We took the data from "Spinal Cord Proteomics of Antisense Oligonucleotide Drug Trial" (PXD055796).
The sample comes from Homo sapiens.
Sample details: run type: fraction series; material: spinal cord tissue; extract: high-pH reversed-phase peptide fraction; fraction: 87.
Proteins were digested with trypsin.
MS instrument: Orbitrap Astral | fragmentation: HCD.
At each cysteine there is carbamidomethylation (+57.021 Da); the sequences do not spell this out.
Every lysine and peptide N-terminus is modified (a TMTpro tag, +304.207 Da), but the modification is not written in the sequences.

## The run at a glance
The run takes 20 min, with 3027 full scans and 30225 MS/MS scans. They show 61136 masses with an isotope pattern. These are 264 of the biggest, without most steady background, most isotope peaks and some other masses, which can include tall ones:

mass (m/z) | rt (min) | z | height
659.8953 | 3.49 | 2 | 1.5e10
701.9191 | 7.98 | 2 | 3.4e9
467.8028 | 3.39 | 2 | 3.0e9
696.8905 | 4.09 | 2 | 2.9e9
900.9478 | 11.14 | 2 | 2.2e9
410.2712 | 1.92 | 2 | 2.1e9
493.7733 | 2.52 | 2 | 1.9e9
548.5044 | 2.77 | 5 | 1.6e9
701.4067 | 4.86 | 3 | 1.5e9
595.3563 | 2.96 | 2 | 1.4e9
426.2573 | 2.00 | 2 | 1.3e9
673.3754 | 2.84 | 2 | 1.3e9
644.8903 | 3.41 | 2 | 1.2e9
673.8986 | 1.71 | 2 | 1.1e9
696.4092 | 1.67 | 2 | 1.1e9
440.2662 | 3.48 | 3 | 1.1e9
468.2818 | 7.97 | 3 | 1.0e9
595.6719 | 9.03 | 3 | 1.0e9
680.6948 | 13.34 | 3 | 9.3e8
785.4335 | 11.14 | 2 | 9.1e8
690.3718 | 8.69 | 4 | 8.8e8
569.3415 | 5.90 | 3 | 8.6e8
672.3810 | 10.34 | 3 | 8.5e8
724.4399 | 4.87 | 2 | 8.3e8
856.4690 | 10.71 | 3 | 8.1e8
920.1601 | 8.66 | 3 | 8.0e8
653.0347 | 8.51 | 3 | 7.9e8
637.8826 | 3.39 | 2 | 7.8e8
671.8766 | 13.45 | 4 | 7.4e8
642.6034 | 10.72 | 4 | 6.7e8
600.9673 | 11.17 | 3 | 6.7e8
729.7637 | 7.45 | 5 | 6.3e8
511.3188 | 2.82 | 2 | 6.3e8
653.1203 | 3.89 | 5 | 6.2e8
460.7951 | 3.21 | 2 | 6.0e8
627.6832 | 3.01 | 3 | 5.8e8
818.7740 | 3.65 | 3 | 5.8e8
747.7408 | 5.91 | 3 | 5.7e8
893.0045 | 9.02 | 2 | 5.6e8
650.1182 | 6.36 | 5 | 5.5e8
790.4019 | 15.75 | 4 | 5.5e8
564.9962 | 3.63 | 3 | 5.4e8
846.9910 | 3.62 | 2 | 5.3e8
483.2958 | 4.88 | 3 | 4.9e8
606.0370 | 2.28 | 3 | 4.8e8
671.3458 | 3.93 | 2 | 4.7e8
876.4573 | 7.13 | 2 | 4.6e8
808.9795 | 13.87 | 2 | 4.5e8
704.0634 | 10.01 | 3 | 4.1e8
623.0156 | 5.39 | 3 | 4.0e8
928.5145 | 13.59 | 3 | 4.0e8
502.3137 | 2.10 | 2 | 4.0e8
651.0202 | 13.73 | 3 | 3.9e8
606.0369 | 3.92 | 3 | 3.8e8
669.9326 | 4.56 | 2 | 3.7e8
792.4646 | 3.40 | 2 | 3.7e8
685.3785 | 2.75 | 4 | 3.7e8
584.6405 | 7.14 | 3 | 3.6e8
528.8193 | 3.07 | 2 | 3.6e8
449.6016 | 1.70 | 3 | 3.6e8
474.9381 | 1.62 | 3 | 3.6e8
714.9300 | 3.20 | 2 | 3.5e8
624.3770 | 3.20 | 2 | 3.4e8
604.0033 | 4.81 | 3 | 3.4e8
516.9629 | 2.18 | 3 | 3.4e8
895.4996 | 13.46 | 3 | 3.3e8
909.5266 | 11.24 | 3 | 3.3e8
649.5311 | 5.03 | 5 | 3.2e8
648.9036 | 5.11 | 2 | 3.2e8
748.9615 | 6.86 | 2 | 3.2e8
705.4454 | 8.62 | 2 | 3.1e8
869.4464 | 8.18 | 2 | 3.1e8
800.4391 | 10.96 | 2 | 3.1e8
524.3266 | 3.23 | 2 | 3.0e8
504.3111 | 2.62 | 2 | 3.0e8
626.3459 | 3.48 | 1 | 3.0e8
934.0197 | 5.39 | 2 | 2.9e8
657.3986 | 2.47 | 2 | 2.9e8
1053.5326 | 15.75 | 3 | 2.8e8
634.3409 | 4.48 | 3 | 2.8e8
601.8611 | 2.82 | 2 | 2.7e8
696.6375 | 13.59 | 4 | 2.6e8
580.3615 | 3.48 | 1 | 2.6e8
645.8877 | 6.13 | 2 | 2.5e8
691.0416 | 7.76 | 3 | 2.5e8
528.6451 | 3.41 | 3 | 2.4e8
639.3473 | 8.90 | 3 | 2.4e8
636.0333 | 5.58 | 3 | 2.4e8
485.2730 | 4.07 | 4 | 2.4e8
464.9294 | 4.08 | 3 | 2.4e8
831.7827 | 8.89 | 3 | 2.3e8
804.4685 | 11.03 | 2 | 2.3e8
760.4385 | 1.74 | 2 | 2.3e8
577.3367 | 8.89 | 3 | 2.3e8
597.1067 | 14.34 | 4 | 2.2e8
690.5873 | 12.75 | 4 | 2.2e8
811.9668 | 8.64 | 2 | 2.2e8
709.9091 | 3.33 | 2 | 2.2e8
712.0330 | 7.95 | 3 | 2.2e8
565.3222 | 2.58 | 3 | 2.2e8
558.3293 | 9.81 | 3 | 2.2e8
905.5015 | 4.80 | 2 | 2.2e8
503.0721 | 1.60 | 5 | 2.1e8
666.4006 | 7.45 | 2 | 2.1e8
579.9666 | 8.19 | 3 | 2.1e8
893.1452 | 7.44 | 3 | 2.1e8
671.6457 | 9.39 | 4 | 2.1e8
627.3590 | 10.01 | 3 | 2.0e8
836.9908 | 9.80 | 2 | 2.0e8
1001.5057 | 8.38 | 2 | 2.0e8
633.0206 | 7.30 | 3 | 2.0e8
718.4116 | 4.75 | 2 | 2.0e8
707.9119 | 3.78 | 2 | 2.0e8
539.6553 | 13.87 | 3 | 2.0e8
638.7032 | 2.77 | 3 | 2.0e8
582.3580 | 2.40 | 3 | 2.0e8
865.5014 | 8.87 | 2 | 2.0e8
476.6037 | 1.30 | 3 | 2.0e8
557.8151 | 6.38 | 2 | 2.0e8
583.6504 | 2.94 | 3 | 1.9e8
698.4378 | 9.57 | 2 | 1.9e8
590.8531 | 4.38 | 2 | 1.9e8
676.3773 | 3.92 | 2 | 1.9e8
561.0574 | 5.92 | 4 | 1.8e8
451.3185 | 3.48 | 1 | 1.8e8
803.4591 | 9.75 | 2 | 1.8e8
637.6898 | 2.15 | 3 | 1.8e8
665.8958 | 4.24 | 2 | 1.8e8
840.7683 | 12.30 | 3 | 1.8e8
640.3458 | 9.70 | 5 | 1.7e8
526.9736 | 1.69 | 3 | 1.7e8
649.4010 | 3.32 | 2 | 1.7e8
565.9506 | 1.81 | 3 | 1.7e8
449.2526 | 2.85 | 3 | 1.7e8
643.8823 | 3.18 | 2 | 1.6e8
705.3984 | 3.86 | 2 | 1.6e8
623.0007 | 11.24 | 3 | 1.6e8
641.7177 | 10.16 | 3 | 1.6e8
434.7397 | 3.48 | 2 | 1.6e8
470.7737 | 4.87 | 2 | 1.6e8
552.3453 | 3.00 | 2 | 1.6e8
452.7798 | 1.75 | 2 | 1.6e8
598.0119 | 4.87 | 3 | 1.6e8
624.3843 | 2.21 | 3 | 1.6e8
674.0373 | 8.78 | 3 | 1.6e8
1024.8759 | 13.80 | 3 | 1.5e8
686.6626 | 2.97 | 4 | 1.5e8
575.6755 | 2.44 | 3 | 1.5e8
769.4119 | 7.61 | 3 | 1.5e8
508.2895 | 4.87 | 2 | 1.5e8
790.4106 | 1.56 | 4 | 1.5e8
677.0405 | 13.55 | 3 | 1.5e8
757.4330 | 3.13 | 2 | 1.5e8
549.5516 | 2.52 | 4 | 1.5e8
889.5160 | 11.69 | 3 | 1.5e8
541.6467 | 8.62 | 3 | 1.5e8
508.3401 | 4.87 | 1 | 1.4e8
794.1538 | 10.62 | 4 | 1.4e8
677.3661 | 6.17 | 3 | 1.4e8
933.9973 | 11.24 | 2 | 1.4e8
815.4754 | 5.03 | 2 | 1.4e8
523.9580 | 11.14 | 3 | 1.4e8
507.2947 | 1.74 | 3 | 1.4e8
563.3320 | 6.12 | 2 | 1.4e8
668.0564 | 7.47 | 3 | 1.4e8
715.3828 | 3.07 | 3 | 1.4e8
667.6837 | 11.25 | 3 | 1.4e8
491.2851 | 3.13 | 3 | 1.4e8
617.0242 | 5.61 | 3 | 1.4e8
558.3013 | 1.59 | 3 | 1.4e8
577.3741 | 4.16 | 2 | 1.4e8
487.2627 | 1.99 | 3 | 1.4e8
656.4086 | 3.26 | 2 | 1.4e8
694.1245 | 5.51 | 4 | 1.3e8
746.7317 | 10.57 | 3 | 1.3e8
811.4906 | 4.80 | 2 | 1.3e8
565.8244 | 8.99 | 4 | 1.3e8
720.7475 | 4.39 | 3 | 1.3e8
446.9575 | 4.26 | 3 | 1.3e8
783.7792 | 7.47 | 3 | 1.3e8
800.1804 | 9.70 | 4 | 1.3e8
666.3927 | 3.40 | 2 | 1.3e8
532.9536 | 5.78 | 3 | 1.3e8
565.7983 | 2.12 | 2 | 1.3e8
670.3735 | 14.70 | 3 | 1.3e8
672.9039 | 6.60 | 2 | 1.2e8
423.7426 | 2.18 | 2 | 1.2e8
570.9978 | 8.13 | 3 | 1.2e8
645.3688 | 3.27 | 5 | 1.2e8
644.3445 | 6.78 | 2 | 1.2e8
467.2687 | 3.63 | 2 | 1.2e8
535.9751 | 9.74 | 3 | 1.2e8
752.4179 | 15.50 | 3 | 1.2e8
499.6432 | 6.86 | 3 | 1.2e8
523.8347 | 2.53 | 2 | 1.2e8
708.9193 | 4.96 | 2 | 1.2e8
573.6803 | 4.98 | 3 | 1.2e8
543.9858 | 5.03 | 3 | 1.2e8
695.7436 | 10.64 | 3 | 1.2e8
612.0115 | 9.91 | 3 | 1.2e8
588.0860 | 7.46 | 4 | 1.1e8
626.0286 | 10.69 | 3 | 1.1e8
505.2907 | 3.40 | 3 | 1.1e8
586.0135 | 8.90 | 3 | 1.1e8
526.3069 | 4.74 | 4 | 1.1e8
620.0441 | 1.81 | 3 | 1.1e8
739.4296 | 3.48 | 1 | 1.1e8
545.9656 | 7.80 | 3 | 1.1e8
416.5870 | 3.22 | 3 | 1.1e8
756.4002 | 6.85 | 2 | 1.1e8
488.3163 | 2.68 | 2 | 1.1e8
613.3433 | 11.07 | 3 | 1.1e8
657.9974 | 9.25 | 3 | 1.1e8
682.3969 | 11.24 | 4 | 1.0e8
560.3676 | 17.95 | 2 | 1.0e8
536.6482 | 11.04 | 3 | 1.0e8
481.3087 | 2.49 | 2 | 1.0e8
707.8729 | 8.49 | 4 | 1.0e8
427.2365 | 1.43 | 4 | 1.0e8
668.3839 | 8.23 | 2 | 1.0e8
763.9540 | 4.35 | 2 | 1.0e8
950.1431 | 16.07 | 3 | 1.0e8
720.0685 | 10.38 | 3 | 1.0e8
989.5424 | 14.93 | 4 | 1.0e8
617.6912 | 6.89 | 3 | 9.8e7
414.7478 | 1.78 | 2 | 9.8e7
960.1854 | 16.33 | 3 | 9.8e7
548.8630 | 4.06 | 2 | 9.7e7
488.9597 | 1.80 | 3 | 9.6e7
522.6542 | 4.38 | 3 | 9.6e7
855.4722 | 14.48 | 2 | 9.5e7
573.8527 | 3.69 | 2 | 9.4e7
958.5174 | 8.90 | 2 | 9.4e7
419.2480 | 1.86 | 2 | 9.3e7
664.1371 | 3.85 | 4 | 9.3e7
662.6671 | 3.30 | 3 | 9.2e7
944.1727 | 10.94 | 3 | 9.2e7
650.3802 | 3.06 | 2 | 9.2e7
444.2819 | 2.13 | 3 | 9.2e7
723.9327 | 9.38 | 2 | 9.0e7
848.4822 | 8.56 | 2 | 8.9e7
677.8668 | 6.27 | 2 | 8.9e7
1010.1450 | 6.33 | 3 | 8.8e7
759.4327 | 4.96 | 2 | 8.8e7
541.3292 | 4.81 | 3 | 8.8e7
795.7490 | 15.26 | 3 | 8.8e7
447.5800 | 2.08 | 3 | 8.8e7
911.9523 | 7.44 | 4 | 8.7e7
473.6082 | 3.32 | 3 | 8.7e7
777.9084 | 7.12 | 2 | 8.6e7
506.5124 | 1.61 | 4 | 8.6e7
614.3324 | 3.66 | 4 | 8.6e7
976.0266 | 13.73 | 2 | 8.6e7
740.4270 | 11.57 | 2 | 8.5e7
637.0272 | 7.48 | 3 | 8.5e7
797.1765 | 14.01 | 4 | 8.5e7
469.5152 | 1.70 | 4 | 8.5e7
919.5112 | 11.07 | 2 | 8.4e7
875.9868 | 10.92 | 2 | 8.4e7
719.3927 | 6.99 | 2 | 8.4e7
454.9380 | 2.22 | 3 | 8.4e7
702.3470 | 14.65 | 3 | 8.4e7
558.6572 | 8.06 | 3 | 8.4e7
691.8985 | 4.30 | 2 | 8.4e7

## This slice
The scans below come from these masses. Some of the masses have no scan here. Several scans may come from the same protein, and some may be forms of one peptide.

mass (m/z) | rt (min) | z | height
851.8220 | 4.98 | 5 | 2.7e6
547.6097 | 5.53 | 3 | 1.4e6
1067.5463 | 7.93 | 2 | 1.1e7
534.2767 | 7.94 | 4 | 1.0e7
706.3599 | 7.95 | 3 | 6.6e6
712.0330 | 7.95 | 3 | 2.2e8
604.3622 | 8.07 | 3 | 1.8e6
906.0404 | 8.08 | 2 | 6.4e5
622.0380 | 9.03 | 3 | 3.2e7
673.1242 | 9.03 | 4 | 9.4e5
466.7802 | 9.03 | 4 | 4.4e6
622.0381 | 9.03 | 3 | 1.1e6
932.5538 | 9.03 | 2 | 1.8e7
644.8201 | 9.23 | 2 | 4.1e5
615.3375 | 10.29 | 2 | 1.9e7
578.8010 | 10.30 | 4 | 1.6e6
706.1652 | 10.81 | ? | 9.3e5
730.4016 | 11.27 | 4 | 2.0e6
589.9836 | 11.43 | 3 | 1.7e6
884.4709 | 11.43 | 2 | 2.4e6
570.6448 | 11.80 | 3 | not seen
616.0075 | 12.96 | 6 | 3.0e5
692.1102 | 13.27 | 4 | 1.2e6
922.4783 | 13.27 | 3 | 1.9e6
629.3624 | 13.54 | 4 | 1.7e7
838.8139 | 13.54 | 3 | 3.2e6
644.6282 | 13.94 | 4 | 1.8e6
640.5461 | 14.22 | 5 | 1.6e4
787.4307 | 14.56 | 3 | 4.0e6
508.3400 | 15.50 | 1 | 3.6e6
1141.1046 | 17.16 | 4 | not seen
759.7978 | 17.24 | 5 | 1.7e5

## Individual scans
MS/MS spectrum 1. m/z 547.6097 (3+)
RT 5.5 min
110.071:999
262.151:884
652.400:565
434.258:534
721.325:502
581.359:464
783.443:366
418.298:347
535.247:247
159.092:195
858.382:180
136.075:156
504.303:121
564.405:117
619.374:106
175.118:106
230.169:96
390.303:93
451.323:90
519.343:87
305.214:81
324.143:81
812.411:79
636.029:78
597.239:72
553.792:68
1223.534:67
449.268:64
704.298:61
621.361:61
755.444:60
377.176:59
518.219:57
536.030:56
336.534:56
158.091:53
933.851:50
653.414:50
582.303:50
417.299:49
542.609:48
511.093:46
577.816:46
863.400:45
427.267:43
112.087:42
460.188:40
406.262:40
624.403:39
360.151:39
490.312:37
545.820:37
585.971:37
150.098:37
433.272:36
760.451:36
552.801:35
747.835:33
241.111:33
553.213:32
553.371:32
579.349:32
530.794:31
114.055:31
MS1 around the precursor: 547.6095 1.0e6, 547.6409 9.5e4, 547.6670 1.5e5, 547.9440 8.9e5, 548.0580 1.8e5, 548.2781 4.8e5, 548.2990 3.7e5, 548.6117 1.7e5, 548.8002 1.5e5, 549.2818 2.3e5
Assigned peaks:
175.118,y1 +R
262.151,y2 +S
377.176,y3 +D
535.247,y5 +GT
721.325,y6 +W
858.382,y7 +H
1223.534,y10 +YAM
418.298,b1 +I
581.359,b2 +Y
652.400,b3 +A
783.443,b4 +M
553.792,b6(2+) +HW
582.303,b7(2+) +G
158.091,y1-NH3
360.151,y3-NH3
518.219,y5-NH3
704.298,y6-NH3
390.303,a1
553.371,a2
624.403,a3
755.444,a4
324.143,internal HW
110.071,Imm-H
112.087,Imm-R-NH3
136.075,Imm-Y
159.092,Imm-W
305.214,cleaved tag
ID: IYAMHWGTDSR
Confidence: near certain, 99%
Source protein: Guanine nucleotide-binding protein G(I)/G(S)/G(T) subunit beta-2 (GNB2, P62879) (or a close relative)

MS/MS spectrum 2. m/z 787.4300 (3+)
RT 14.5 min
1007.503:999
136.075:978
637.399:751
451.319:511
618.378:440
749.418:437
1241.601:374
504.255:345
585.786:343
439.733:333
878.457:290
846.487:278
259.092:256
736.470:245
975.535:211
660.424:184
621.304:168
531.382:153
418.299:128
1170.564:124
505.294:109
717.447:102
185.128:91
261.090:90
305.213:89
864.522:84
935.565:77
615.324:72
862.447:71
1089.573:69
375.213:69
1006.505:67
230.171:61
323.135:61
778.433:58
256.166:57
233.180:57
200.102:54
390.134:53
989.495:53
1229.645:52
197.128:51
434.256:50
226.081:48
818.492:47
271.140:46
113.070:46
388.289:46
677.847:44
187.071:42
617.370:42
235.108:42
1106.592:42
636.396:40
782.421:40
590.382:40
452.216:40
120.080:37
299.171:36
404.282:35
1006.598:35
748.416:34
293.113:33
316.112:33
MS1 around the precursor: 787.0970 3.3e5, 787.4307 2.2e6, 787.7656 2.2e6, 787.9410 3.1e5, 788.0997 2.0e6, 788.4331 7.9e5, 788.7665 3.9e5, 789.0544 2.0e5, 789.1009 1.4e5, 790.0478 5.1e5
Assigned peaks:
451.319,y1 +K
637.399,y2 +W
736.470,y3 +V
864.522,y4 +Q
935.565,y5 +A
1006.598,y6 +A
434.256,b1 +E
505.294,b2 +A
618.378,b3 +L
749.418,b4 +M
878.457,b5 +E
1007.503,b6 +E
1170.564,b7 +Y
1241.601,b8 +A
989.495,b6-H2O
590.382,a3
185.128,internal AL
200.102,internal AQ
235.108,internal YA
256.166,internal AIA
259.092,internal EE
261.090,internal ME
271.140,internal AAQ
293.113,internal EY
299.171,internal AQV
390.134,internal MEE
136.075,Imm-Y
305.213,cleaved tag
ID: EALMEEYAIAAQVWK
Confidence: near certain, 99%
Source protein: AMP deaminase 3 (AMPD3, Q01432)

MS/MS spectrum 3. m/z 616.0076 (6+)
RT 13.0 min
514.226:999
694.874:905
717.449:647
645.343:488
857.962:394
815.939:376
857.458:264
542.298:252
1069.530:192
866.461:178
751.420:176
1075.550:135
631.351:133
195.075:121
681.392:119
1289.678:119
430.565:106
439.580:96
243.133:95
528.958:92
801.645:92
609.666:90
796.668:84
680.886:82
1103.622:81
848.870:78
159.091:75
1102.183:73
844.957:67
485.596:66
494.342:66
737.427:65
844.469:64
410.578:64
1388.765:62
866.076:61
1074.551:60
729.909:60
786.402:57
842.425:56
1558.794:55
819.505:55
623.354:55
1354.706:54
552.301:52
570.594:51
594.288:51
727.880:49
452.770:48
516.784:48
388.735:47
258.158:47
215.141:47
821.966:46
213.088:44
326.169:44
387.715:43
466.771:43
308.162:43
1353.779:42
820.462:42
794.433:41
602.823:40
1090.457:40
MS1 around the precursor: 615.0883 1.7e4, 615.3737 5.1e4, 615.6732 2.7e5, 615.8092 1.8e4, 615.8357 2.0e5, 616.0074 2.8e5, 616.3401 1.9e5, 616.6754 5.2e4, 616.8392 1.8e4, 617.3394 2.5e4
Assigned peaks: none made
ID: none found

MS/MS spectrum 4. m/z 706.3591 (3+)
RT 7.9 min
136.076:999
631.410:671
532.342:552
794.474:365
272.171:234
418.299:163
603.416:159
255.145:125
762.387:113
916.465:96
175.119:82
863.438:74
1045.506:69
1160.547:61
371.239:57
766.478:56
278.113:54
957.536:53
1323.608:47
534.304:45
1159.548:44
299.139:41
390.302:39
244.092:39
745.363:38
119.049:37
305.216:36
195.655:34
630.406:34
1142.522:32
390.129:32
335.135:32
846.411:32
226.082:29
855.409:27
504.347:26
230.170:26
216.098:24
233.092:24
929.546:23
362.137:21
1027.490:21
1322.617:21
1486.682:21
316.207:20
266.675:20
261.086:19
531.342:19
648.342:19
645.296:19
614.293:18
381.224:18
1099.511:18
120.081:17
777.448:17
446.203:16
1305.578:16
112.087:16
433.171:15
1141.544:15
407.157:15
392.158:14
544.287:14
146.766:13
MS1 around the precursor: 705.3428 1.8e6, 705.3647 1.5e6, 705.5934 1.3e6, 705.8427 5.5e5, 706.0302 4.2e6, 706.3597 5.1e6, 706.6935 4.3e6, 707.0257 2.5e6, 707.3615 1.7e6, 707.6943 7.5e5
Assigned peaks:
175.119,y1 +R
272.171,y2 +P
371.239,y3 +V
534.304,y4 +Y
648.342,y5 +N
762.387,y7 +GG
863.438,y8 +T
1323.608,y12
418.299,b1 +I
532.342,b2 +N
631.410,b3 +V
794.474,b4 +Y
957.536,b5 +Y
255.145,y2-NH3
745.363,y7-NH3
846.411,y8-NH3
916.465,y9-H2O
1045.506,y10-H2O
1142.522,y11-H2O
1305.578,y12-H2O
777.448,b4-NH3
390.302,a1
504.347,a2
603.416,a3
766.478,a4
929.546,a5
216.098,internal TGG
233.092,internal YN(-nh3)-CO
261.086,internal YN(-nh3)
278.113,internal NY
335.135,internal GNY
390.129,internal YN(-nh3)E
392.158,internal GGNY
112.087,Imm-R-NH3
136.076,Imm-Y
305.216,cleaved tag
ID: INVYYN(-nh3)EATGGNYVPR
Confidence: likely, 75%
Source protein: Tubulin beta-4A chain (TUBB4A, P04350), if the peptide is right

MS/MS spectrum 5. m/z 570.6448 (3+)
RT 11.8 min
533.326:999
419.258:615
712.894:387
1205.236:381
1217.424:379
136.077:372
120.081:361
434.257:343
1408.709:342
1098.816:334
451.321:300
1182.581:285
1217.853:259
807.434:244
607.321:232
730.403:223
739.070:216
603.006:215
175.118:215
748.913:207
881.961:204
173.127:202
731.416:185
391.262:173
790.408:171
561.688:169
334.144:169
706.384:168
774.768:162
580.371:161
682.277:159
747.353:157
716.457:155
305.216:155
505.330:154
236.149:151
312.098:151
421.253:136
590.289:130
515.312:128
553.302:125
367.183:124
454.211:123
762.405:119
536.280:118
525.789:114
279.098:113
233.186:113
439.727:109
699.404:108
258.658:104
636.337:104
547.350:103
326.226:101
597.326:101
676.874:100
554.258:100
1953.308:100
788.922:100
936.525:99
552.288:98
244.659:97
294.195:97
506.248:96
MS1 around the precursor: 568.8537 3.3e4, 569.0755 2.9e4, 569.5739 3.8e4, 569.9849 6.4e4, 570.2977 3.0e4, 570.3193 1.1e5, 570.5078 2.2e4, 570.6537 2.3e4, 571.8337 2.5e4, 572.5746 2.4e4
Assigned peaks:
175.118,y1 +R
421.253,y3 +FV
536.280,y4 +D
607.321,y5 +A
706.384,y6 +V
807.434,y7 +T
434.257,b1 +E
533.326,b2 +V
790.408,b4 +PC
590.289,y5-NH3
515.312,b2-H2O
505.330,a2
120.081,Imm-F
305.216,cleaved tag
ID: EVPCLTVADFVR
Confidence: near certain, 99%
Source protein: Inactive tyrosine-protein kinase PEAK1 (PEAK1, Q9H792)

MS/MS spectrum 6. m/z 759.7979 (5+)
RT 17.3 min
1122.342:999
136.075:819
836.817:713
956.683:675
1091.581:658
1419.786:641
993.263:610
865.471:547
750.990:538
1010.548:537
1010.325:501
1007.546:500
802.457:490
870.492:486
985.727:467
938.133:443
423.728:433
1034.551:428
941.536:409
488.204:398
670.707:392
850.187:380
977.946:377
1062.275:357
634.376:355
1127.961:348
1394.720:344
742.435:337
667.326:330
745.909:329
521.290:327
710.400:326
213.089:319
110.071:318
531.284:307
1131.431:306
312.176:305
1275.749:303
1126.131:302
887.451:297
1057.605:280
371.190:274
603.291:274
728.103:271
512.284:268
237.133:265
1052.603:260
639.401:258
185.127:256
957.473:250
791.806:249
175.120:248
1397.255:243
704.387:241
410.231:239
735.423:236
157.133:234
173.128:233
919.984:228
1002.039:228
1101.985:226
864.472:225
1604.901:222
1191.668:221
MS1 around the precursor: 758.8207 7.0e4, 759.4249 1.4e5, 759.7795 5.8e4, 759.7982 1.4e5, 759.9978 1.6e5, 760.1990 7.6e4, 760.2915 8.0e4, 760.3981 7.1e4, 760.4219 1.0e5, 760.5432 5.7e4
Assigned peaks:
175.120,y1 +R
312.176,y2 +H
742.435,y6
870.492,y7 +Q
1007.546,y8 +H
1191.668,y10 +AI
1419.786,y12 +ID
710.400,y12(2+)
745.909,y13(2+) +A
802.457,y14(2+) +L
1010.548,y18(2+)
521.290,b2 +DT
634.376,b3 +L
735.423,b4 +T
864.472,b5 +E
1002.039,y18-NH3(2+)
371.190,internal AIDA
110.071,Imm-H
136.075,Imm-Y
865.471,b5 isotope
ID: DTLTEEETQFYISETVLAIDAIHQLGFIHR selected as M+1
Confidence: very likely, 90%
Source protein: Serine/threonine-protein kinase 38-like (STK38L, Q9Y2H1)

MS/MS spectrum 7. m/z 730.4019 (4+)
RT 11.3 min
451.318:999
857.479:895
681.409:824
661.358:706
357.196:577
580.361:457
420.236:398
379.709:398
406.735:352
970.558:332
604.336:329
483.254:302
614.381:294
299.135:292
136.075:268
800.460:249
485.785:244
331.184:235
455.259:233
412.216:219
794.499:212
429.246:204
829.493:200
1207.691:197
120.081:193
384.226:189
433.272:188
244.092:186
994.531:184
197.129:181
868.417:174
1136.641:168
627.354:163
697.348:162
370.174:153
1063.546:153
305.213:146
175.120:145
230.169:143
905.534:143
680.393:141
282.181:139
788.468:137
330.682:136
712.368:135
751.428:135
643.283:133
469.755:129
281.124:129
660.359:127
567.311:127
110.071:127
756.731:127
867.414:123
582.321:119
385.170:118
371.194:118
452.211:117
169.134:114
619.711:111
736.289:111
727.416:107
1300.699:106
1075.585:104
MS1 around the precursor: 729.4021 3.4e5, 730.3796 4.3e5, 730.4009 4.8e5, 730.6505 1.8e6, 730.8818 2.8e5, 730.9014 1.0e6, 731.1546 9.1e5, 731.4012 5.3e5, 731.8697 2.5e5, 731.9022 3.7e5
Assigned peaks:
451.318,y1 +K
580.361,y2 +E
681.409,y3 +T
794.499,y4 +L
1136.641,y7 +VDQ
1207.691,y8 +A
433.272,b1 +Q
604.336,b3 +GN
661.358,b4 +G
857.479,b6 +PV
970.558,b7 +L
1300.699,b10 +VCA
281.124,internal PSN-H2O
299.135,internal PSN
370.174,internal APSN
412.216,internal PSNI
483.254,internal PSNIA
582.321,internal PSNIAV
305.213,cleaved tag
ID: QGNGPVLVCAPSNIAVDQLTEK
Confidence: near certain, 99%
Source protein: Regulator of nonsense transcripts 1 (UPF1, Q92900)

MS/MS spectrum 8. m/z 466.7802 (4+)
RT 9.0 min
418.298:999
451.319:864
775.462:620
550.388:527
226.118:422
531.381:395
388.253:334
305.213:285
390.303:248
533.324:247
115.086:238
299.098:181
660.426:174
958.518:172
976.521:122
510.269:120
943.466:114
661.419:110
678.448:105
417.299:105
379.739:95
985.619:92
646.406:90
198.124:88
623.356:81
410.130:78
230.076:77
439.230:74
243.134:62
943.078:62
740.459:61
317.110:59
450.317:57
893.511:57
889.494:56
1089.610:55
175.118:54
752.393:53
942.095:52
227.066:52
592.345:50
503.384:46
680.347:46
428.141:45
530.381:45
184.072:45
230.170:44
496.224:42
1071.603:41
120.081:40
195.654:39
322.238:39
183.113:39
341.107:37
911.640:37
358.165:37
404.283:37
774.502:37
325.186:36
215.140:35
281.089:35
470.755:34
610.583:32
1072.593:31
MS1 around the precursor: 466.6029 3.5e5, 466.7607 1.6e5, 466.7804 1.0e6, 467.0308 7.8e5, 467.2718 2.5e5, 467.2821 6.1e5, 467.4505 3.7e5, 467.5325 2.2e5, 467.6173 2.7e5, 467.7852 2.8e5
Assigned peaks:
451.319,y1 +K
550.388,y2 +V
678.448,y3 +Q
388.253,y4(2+) +P
418.298,b1 +I
531.381,b2 +L
660.426,b3 +E
889.494,b5 +DN
976.521,b6 +S
1089.610,b7 +I
661.419,y3-NH3
379.739,y4-NH3(2+)
958.518,b6-H2O
1071.603,b7-H2O
1072.593,b7-NH3
390.303,a1
503.384,a2
198.124,internal PQ-CO
215.140,internal LE-CO
226.118,internal PQ
230.076,internal DN
243.134,internal LE
299.098,internal DNS-H2O
317.110,internal DNS
325.186,internal PQV
305.213,cleaved tag
ID: ILEDNSIPQVK
Confidence: near certain, 99%
Source protein: Pyruvate dehydrogenase E1 component subunit beta, mitochondrial (PDHB, P11177)

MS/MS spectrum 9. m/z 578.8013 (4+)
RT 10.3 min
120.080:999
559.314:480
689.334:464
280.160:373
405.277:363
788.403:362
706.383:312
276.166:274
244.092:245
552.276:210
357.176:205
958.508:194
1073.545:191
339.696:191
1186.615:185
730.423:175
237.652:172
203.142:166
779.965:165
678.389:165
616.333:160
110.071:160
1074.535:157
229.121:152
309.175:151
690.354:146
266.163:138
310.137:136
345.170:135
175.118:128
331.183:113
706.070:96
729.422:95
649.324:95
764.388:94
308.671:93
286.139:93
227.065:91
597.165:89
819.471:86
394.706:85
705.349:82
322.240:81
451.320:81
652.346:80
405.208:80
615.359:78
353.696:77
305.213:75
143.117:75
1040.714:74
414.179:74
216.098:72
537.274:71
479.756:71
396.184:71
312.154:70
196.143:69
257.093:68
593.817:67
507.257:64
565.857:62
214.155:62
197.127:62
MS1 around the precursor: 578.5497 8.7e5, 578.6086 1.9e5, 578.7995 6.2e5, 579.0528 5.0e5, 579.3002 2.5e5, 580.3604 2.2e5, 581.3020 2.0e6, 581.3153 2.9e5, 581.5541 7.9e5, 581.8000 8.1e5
Assigned peaks:
175.118,y1 +R
276.166,y2 +T
405.208,y3 +E
552.276,y4 +F
689.334,y5 +H
345.170,y5(2+)
788.403,y6 +V
394.706,y6(2+)
958.508,y8 +GI
479.756,y8(2+)
537.274,y9(2+) +D
1186.615,y10 +I
593.817,y10(2+)
649.324,y11-NH3(2+)
559.314,b3-CH4SO
706.383,b4-CH4SO
819.471,b5-CH4SO
286.139,internal IDG
357.176,internal IDQ
414.179,internal HFE
110.071,Imm-H
120.080,Imm-F
305.213,cleaved tag
ID: M(ox)NGFIDQIDGIVHFETR
Confidence: very likely, 90%
Source protein: COP9 signalosome complex subunit 4 (COPS4, Q9BT78)

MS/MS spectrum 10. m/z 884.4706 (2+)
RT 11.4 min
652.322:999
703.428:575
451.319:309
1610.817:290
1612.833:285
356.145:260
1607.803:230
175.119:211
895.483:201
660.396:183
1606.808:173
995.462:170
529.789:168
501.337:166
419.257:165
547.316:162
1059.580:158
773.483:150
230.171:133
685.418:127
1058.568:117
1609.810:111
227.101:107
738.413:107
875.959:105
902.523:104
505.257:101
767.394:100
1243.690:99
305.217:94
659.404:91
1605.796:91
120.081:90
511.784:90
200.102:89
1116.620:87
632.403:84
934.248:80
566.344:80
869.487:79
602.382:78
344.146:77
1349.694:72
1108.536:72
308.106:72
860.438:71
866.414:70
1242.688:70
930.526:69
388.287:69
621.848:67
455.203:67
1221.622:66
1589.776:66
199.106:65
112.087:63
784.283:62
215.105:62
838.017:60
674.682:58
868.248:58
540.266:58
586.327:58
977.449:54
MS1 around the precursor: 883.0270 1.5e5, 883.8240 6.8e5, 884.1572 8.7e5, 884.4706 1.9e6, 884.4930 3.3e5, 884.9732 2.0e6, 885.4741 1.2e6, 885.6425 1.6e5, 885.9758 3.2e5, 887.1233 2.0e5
Assigned peaks:
175.119,y1 +R
505.257,y4 +CIG
652.322,y5 +F
866.414,y7 +VD
995.462,y8 +E
1108.536,y9 +L
1221.622,y10 +L
1349.694,y11 +Q
419.257,b1 +N
547.316,b2 +Q
660.396,b3 +L
773.483,b4 +L
902.523,b5 +E
1116.620,b7 +VD
977.449,y8-H2O
632.403,a3
875.959,p-NH3(2+)
344.146,internal EVD
112.087,Imm-R-NH3
120.081,Imm-F
305.217,cleaved tag
ID: NQLLEVDFCIGR
Confidence: near certain, 99%
Source protein: COP9 signalosome complex subunit 7b (COPS7B, Q9H9Q2)

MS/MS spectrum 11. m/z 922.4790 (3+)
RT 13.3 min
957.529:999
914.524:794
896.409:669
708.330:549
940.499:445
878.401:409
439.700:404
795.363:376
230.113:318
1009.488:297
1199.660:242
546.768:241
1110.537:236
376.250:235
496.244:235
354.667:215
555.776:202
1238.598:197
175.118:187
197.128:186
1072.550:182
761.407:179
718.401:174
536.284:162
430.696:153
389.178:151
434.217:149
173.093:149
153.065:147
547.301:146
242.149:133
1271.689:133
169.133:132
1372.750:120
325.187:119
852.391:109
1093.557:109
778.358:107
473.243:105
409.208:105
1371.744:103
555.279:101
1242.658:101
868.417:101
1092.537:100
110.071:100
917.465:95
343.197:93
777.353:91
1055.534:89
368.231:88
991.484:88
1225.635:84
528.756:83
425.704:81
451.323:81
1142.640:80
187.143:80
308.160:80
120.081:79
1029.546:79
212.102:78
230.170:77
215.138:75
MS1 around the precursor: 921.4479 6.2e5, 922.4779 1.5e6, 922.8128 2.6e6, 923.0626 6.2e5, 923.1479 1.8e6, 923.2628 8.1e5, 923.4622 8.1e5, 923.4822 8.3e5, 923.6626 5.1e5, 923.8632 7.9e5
Assigned peaks:
175.118,y1 +R
434.217,y3 +QM
547.301,y4 +I
761.407,y6 +GR(cit)
957.529,y8 +PV
1072.550,y9 +D
1242.658,y11 +GL
1029.546,y19(2+)
376.250,b1 +A
536.284,b2 +C
708.330,b4 +GD
795.363,b5 +S
896.409,b6 +T
1009.488,b7 +L
1110.537,b8 +T
1238.598,b9 +Q
940.499,y8-NH3
1055.534,y9-NH3
1225.635,y11-NH3
777.353,b5-H2O
878.401,b6-H2O
991.484,b7-H2O
1092.537,b8-H2O
868.417,a6
169.133,internal PV-CO
173.093,internal TA
187.143,internal TL-CO
197.128,internal PV
212.102,internal TQ-H2O
215.138,internal TL
230.113,internal TQ
242.149,internal QI
325.187,internal LTQ-H2O
343.197,internal LTQ
ID: ACGDSTLTQITAGLDPVGR(cit)IQMR
Confidence: very likely, 90%
Source protein: Guanine nucleotide-binding protein G(I)/G(S)/G(T) subunit beta-2 (GNB2, P62879)

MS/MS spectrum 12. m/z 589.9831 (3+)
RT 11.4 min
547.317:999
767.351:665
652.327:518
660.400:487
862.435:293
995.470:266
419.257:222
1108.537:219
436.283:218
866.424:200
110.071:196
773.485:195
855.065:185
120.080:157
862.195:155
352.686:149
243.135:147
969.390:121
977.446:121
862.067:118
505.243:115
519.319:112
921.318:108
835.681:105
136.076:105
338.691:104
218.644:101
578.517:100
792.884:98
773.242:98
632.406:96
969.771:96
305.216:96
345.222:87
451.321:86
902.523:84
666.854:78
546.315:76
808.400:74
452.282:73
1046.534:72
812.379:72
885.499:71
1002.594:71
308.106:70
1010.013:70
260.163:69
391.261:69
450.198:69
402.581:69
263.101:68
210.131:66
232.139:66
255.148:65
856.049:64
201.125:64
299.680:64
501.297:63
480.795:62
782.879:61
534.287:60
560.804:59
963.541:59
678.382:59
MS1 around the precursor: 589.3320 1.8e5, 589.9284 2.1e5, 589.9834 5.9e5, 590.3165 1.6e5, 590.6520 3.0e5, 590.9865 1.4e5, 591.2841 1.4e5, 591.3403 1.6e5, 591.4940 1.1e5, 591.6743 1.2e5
Same neutral mass as scan 10, at another charge and at about the same time. The peaks in common include scan 10's b2, b3, b4, b5, y5, y7, y8 and y9.
Assigned peaks:
232.139,y2 +GR
345.222,y3 +I
652.327,y5 +FC
767.351,y6 +D
866.424,y7 +V
995.470,y8 +E
1108.537,y9 +L
419.257,b1 +N
547.317,b2 +Q
660.400,b3 +L
773.485,b4 +L
902.523,b5 +E
977.446,y8-H2O
885.499,b5-NH3
391.261,a1
519.319,a2
632.406,a3
243.135,internal LE
263.101,internal DF
308.106,internal FC
120.080,Imm-F
305.216,cleaved tag
ID: NQLLEVDFCIGR
Confidence: near certain, 99%
Source protein: COP9 signalosome complex subunit 7b (COPS7B, Q9H9Q2)

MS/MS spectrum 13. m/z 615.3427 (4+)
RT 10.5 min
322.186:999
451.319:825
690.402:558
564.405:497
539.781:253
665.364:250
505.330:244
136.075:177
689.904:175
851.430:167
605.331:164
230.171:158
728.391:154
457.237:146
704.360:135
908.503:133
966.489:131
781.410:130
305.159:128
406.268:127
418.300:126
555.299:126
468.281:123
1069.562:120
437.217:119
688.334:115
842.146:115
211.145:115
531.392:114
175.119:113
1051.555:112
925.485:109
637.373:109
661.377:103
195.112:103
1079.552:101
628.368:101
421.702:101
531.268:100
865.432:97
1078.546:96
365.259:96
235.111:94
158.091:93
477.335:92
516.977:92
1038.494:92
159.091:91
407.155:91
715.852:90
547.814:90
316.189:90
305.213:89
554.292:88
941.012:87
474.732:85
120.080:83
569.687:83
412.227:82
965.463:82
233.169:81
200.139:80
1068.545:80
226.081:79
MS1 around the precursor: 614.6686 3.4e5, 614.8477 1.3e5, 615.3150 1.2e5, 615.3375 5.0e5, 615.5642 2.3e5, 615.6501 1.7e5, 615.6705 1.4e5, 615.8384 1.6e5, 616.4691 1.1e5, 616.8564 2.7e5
Assigned peaks:
451.319,y1 +K
564.405,y2 +L
689.904,y9(2+)
406.268,b1 +T
505.330,b2 +V
665.364,b3 +C
851.430,b5 +GE
965.463,b6 +N
1078.546,b7 +L
704.360,b4-H2O
477.335,a2
637.373,a3
407.155,internal YDQ
136.075,Imm-Y
305.213,cleaved tag
690.402,y9(2+) isotope
1079.552,b7 isotope
ID: TVCGENLPPLTYDQLK selected as M+2
Confidence: near certain, 99%
Source protein: Lanosterol 14-alpha demethylase (CYP51A1, Q16850)

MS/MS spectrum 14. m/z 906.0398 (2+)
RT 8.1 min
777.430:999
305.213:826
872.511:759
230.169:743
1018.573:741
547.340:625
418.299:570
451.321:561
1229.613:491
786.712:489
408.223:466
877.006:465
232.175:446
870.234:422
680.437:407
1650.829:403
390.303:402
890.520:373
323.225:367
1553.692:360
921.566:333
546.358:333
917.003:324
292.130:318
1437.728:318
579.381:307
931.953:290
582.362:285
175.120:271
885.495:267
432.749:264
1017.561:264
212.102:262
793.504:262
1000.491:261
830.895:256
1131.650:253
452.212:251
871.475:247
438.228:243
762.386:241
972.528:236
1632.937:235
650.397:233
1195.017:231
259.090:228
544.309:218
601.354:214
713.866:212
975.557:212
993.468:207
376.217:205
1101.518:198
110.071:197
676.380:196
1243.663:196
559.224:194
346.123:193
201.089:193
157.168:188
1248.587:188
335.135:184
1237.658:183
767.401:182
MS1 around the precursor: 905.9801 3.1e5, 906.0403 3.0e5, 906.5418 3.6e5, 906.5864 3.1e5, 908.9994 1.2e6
Assigned peaks:
451.321,y1 +K
579.381,y2 +Q
680.437,y3 +T
793.504,y4 +I
921.566,y5 +Q
418.299,b1 +L
547.340,b2 +E
676.380,b3 +E
777.430,b4 +T
890.520,b5 +I
1018.573,b6 +Q
1131.650,b7 +I
872.511,b5-H2O
390.303,a1
305.213,cleaved tag
ID: LEETIQITQK
Confidence: near certain, 99%
Source protein: Vacuolar protein sorting-associated protein 8 homolog (VPS8, Q8N3P4)

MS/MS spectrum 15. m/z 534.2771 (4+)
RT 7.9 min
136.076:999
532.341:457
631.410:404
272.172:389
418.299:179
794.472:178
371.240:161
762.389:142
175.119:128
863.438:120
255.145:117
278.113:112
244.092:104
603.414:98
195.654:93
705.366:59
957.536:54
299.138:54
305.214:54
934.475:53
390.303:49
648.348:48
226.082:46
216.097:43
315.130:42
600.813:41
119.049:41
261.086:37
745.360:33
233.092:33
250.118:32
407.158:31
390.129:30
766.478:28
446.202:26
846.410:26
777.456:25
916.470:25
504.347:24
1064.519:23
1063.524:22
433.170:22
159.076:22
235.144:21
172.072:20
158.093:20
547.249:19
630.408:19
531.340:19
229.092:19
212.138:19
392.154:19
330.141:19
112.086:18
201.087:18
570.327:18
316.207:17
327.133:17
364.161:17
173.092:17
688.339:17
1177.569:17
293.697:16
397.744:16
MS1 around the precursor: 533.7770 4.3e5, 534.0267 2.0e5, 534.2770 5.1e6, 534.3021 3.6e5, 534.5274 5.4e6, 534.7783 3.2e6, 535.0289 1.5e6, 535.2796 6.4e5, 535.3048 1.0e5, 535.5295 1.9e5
Assigned peaks:
175.119,y1 +R
272.172,y2 +P
371.240,y3 +V
648.348,y5 +NY
705.366,y6 +G
762.389,y7 +G
863.438,y8 +T
934.475,y9 +A
1063.524,y10 +E
1177.569,y11 +N
418.299,b1 +I
532.341,b2 +N
631.410,b3 +V
794.472,b4 +Y
957.536,b5 +Y
158.093,y1-NH3
255.145,y2-NH3
688.339,y6-NH3
745.360,y7-NH3
846.410,y8-NH3
916.470,y9-H2O
390.303,a1
504.347,a2
603.414,a3
766.478,a4
159.076,internal TG
172.072,internal GN
173.092,internal AT
201.087,internal EA
216.097,internal TGG
226.082,internal NE-H2O
229.092,internal GGN
244.092,internal NE
250.118,internal YN-CO
278.113,internal YN
299.138,internal YY-CO
315.130,internal NEA
327.133,internal YY
330.141,internal TGGN
392.154,internal GGNY
407.158,internal YNE
112.086,Imm-R-NH3
136.076,Imm-Y
305.214,cleaved tag
1064.519,y10 isotope
ID: INVYYNEATGGNYVPR
Confidence: near certain, 99%
Source protein: Tubulin beta-4A chain (TUBB4A, P04350)

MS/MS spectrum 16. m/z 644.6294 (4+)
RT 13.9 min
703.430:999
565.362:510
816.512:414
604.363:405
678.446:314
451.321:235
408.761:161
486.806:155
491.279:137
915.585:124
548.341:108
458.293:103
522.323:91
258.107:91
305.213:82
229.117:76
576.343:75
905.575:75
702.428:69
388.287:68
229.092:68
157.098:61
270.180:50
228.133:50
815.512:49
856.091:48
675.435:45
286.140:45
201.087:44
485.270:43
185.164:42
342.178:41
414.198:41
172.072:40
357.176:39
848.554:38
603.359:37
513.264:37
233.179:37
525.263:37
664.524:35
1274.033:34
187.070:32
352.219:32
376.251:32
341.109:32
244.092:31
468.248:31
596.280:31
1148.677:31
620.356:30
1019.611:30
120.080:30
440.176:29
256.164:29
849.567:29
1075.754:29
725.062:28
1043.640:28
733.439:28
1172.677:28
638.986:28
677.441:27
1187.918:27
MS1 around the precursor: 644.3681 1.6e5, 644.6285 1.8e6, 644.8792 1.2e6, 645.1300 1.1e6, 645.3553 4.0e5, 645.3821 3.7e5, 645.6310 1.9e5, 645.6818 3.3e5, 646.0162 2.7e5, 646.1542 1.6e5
Assigned peaks:
451.321,y1 +K
565.362,y2 +N
678.446,y3 +I
848.554,y5 +GI
905.575,y6 +G
1019.611,y7 +N
376.251,b1 +A
491.279,b2 +D
604.363,b3 +L
703.430,b4 +V
816.512,b5 +I
915.585,b6 +V
1043.640,b8 +GA
1172.677,b9 +E
548.341,y2-NH3
675.435,a4
157.098,internal VG
172.072,internal NG
187.070,internal EG
201.087,internal AE
228.133,internal IN
229.092,internal NGG
229.117,internal DL
244.092,internal EN
256.164,internal GVV
258.107,internal GAE
270.180,internal IVG
286.140,internal EGV
342.178,internal NGGI
357.176,internal VGAE
305.213,cleaved tag
ID: ADLVIVGAEGVVENGGIINK
Confidence: near certain, 99%
Source protein: Translation initiation factor eIF2B subunit alpha (EIF2B1, Q14232)

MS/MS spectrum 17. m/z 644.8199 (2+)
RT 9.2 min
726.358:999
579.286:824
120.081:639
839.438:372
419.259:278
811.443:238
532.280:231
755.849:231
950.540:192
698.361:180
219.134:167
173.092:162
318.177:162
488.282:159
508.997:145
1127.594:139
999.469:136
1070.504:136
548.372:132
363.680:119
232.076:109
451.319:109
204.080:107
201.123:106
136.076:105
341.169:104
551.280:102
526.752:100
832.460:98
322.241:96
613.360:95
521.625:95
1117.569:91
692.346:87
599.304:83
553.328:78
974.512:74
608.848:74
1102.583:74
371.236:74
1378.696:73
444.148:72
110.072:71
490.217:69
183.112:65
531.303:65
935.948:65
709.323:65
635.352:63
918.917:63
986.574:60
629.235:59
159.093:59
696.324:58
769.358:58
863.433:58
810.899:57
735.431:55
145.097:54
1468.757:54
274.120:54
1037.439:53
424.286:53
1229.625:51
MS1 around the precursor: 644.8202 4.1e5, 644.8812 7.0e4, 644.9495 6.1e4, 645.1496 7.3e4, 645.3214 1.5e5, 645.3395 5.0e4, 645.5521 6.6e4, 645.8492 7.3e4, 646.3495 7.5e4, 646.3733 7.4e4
Assigned peaks:
219.134,y2 +TV
419.259,b1 +N
579.286,b2 +C
726.358,b3 +F
839.438,b4 +L
999.469,b5 +C
1070.504,b6 +A
201.123,y2-H2O
692.346,y6-H2O
709.323,b3-NH3
698.361,a3
811.443,a4
145.097,internal AT-CO
173.092,internal AT
204.080,internal CA-CO
232.076,internal CA
274.120,internal LC
120.081,Imm-F
ID: NCFLCATV
Confidence: near certain, 98%
Source protein: Exocyst complex component 1 (EXOC1, Q9NV70)

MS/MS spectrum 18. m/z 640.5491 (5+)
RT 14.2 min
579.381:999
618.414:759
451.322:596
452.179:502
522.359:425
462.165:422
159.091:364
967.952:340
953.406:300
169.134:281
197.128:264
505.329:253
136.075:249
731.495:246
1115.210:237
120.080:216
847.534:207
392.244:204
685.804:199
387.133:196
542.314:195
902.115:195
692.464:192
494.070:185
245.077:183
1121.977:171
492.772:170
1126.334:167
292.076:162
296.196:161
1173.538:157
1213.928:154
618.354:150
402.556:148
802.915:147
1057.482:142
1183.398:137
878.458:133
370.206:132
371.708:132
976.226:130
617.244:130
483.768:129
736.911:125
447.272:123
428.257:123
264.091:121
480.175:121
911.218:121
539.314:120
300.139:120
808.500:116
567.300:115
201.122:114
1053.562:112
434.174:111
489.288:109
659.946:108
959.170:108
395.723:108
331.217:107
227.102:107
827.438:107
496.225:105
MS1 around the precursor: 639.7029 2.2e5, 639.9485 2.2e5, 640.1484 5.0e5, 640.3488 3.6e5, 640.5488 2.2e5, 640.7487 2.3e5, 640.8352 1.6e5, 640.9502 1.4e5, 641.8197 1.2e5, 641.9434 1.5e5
Assigned peaks:
451.322,y1 +K
522.359,y2 +A
579.381,y3 +G
692.464,y4 +L
392.244,b1 +S
505.329,b2 +I
618.414,b3 +L
731.495,b4 +I
296.196,internal VPV
387.133,internal PEC
617.244,internal PECMV
ID: SILIDESTQATEPECMVPVVLGAK selected as M+3
Confidence: very likely, 90%
Source protein: Regulator of nonsense transcripts 1 (UPF1, Q92900)

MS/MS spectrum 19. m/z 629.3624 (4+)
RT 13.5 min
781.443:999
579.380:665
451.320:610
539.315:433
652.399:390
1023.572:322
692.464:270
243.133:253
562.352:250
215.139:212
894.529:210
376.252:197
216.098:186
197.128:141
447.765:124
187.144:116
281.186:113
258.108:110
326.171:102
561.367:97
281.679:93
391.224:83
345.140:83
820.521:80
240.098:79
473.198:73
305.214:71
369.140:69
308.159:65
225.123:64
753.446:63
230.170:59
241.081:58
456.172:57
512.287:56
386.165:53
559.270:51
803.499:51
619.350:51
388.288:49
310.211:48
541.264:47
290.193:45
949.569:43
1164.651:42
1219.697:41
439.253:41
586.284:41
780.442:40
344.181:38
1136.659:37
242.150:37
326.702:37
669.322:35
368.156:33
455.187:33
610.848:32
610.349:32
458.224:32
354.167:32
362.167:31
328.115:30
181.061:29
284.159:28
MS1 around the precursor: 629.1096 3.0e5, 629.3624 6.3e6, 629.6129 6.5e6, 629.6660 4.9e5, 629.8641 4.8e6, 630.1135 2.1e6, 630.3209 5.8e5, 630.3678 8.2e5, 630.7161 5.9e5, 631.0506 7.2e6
Assigned peaks:
451.320,y1 +K
579.380,y2 +Q
290.193,y2(2+)
692.464,y3 +I
820.521,y4 +Q
949.569,y5 +E
1164.651,y7 +SQ
376.252,b1 +A
539.315,b2 +Y
652.399,b3 +L
781.443,b4 +E
894.529,b5 +L
1023.572,b6 +E
1136.659,b7 +I
561.367,y2-H2O
562.352,y2-NH3
281.679,y2-NH3(2+)
803.499,y4-NH3
1219.697,b8-H2O
753.446,a4
187.144,internal IT-CO
197.128,internal IT-H2O
215.139,internal IT
216.098,internal SQ
225.123,internal LE-H2O
240.098,internal QE-H2O
242.150,internal QI
243.133,internal LE
258.108,internal QE
326.171,internal EIT-H2O
344.181,internal EIT
345.140,internal SQE
368.156,internal QEQ-H2O
386.165,internal QEQ
458.224,internal LSQE
473.198,internal SQEQ
305.214,cleaved tag
ID: AYLELEITLSQEQIQK
Confidence: near certain, 99%
Source protein: Reticulon-1 (RTN1, Q16799)

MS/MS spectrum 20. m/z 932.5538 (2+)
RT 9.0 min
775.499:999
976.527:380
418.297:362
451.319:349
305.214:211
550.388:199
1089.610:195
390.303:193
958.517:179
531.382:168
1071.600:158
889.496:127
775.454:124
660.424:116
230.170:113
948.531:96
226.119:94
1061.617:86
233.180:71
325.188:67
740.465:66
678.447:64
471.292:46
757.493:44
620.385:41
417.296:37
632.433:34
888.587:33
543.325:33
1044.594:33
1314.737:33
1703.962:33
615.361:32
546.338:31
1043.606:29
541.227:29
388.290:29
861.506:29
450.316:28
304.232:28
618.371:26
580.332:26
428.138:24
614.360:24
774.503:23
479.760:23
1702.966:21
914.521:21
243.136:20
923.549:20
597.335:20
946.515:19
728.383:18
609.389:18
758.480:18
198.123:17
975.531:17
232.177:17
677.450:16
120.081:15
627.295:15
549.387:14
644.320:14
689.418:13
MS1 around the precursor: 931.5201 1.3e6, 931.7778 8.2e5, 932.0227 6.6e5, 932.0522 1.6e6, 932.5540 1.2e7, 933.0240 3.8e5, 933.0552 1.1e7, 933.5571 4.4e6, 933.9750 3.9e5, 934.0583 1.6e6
Same neutral mass as scan 8, at another charge and at about the same time. The peaks in common include scan 8's b2, b3, b5, b6, b7, y1, y2 and y3.
Assigned peaks:
451.319,y1 +K
550.388,y2 +V
678.447,y3 +Q
775.499,y4 +P
888.587,y5 +I
418.297,b1 +I
531.382,b2 +L
660.424,b3 +E
775.454,b4 +D
889.496,b5 +N
976.527,b6 +S
1089.610,b7 +I
757.493,y4-H2O
758.480,y4-NH3
958.517,b6-H2O
1071.600,b7-H2O
390.303,a1
632.433,a3
948.531,a6
1061.617,a7
923.549,p-H2O(2+)
198.123,internal PQ-CO
226.119,internal PQ
243.136,internal LE
325.188,internal PQV
305.214,cleaved tag
ID: ILEDNSIPQVK
Confidence: near certain, 99%
Source protein: Pyruvate dehydrogenase E1 component subunit beta, mitochondrial (PDHB, P11177)

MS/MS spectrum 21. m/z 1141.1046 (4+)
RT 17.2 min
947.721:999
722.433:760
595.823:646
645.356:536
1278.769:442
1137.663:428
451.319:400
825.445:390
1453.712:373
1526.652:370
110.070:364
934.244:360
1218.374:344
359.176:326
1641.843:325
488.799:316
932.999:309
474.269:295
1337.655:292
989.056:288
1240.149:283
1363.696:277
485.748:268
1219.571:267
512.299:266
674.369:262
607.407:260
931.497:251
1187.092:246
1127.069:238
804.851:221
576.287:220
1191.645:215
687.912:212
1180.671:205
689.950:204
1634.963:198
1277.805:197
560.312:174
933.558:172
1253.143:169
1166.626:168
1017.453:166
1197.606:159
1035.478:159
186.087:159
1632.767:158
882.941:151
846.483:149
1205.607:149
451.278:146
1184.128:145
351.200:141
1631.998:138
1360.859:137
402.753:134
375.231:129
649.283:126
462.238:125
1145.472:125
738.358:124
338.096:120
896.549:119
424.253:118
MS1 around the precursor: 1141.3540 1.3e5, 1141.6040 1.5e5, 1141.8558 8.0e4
Assigned peaks:
451.319,y1 +K
607.407,y3 +GV
722.433,y4 +D
595.823,b10(2+)
645.356,b11(2+) +V
825.445,b15(2+)
359.176,internal VQM
ID: RGTGGVDTAAVGGVFDVSNADRLGFSEVELVQMVVDGVK selected as M+2
Confidence: toss-up, 45%
Close rivals: RGTGGVDTAAVGGVFDVSN(deam)ADRLGFSEVELVQMVVDGVK selected as M+1 (long shot, 10%)
Source protein: Creatine kinase B-type (CKB, P12277), if the peptide is right

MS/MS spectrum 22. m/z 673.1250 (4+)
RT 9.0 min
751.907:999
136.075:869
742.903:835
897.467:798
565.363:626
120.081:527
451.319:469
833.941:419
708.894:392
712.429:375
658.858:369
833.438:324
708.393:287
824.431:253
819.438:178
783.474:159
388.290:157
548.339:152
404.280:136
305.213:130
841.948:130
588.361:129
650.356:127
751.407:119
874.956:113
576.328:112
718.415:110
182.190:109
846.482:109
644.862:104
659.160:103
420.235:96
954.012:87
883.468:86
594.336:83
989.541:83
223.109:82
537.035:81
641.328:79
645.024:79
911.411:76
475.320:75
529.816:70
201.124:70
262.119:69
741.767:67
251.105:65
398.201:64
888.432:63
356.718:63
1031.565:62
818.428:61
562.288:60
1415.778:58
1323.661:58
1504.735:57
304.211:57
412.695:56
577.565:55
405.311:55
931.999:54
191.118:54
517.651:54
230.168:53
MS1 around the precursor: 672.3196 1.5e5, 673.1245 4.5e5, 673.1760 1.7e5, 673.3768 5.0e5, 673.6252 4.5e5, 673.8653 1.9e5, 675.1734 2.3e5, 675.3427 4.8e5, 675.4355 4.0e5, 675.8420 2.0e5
Assigned peaks:
451.319,y1 +K
565.363,y2 +N
712.429,y3 +F
356.718,y3(2+)
783.474,y4 +A
404.280,b1 +V
475.320,b2 +A
529.816,b7(2+)
594.336,b8(2+) +E
658.858,b9(2+) +E
1415.778,b10 +V
708.393,b10(2+)
751.907,b11(2+) +S
833.438,b12(2+) +Y
897.467,b13(2+) +Q
954.012,b14(2+) +L
989.541,b15(2+) +A
548.339,y2-NH3
742.903,b11-H2O(2+)
824.431,b12-H2O(2+)
262.119,internal FN
120.081,Imm-F
136.075,Imm-Y
305.213,cleaved tag
708.894,b10(2+) isotope
833.941,b12(2+) isotope
ID: VAQGIREEEVSYQLAFNK
Confidence: near certain, 99%
Source protein: Exocyst complex component 1 (EXOC1, Q9NV70)

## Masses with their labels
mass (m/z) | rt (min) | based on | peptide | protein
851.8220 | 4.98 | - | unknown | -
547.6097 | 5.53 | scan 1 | IYAMHWGTDSR | GNB2 (or a close relative)
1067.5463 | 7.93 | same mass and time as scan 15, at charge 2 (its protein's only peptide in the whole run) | INVYYNEATGGNYVPR | TUBB4A (rests on one peptide)
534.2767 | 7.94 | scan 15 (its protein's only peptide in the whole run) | INVYYNEATGGNYVPR | TUBB4A (rests on one peptide)
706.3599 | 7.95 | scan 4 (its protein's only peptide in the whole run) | INVYYN(-nh3)EATGGNYVPR (uncertain) | TUBB4A, if the peptide is right (rests on one peptide)
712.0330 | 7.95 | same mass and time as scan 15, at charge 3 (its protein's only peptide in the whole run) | INVYYNEATGGNYVPR | TUBB4A (rests on one peptide)
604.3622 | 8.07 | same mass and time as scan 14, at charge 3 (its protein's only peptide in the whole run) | LEETIQITQK | VPS8 (rests on one peptide)
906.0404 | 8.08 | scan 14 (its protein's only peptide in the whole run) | LEETIQITQK | VPS8 (rests on one peptide)
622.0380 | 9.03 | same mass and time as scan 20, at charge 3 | ILEDNSIPQVK | PDHB
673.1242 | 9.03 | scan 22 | VAQGIREEEVSYQLAFNK | EXOC1
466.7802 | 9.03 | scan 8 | ILEDNSIPQVK | PDHB
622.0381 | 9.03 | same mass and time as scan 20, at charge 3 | ILEDNSIPQVK | PDHB
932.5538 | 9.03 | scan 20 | ILEDNSIPQVK | PDHB
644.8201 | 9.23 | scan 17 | NCFLCATV | EXOC1
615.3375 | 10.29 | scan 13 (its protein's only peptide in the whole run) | TVCGENLPPLTYDQLK selected as M+2 | CYP51A1 (rests on one peptide)
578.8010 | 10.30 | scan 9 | M(ox)NGFIDQIDGIVHFETR | COPS4
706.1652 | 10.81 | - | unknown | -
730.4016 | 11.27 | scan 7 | QGNGPVLVCAPSNIAVDQLTEK | UPF1
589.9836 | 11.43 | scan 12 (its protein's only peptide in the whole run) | NQLLEVDFCIGR | COPS7B (rests on one peptide)
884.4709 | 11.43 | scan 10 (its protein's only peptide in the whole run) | NQLLEVDFCIGR | COPS7B (rests on one peptide)
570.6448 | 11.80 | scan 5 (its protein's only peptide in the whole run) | EVPCLTVADFVR | PEAK1 (rests on one peptide)
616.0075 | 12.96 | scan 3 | unknown | -
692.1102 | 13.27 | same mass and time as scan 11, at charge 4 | ACGDSTLTQITAGLDPVGR(cit)IQMR | GNB2
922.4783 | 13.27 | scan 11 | ACGDSTLTQITAGLDPVGR(cit)IQMR | GNB2
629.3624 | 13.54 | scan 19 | AYLELEITLSQEQIQK | RTN1
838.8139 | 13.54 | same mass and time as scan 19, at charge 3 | AYLELEITLSQEQIQK | RTN1
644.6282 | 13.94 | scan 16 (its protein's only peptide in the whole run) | ADLVIVGAEGVVENGGIINK | EIF2B1 (rests on one peptide)
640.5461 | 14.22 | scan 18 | SILIDESTQATEPECMVPVVLGAK selected as M+3 | UPF1
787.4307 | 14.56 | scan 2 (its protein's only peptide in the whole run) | EALMEEYAIAAQVWK | AMPD3 (rests on one peptide)
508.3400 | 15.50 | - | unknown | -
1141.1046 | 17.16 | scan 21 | RGTGGVDTAAVGGVFDVSNADRLGFSEVELVQMVVDGVK selected as M+2 (only a guess) | CKB, if the peptide is right
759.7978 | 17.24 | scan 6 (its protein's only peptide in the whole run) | DTLTEEETQFYISETVLAIDAIHQLGFIHR selected as M+1 | STK38L (rests on one peptide)

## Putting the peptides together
- Scans 1 and 11: 2 peptides of Guanine nucleotide-binding protein G(I)/G(S)/G(T) subunit beta-2 (GNB2, P62879). These scans cover residues 24-46 and 58-68 of its 340 residues. 1 of the peptides could also come from a close relative.
- Scans 7 and 18: 2 peptides of Regulator of nonsense transcripts 1 (UPF1, Q92900). These scans cover residues 523-544 and 643-666 of its 1129 residues.
- Scans 17 and 22: 2 peptides of Exocyst complex component 1 (EXOC1, Q9NV70). These scans cover residues 35-42 and 789-806 of its 894 residues.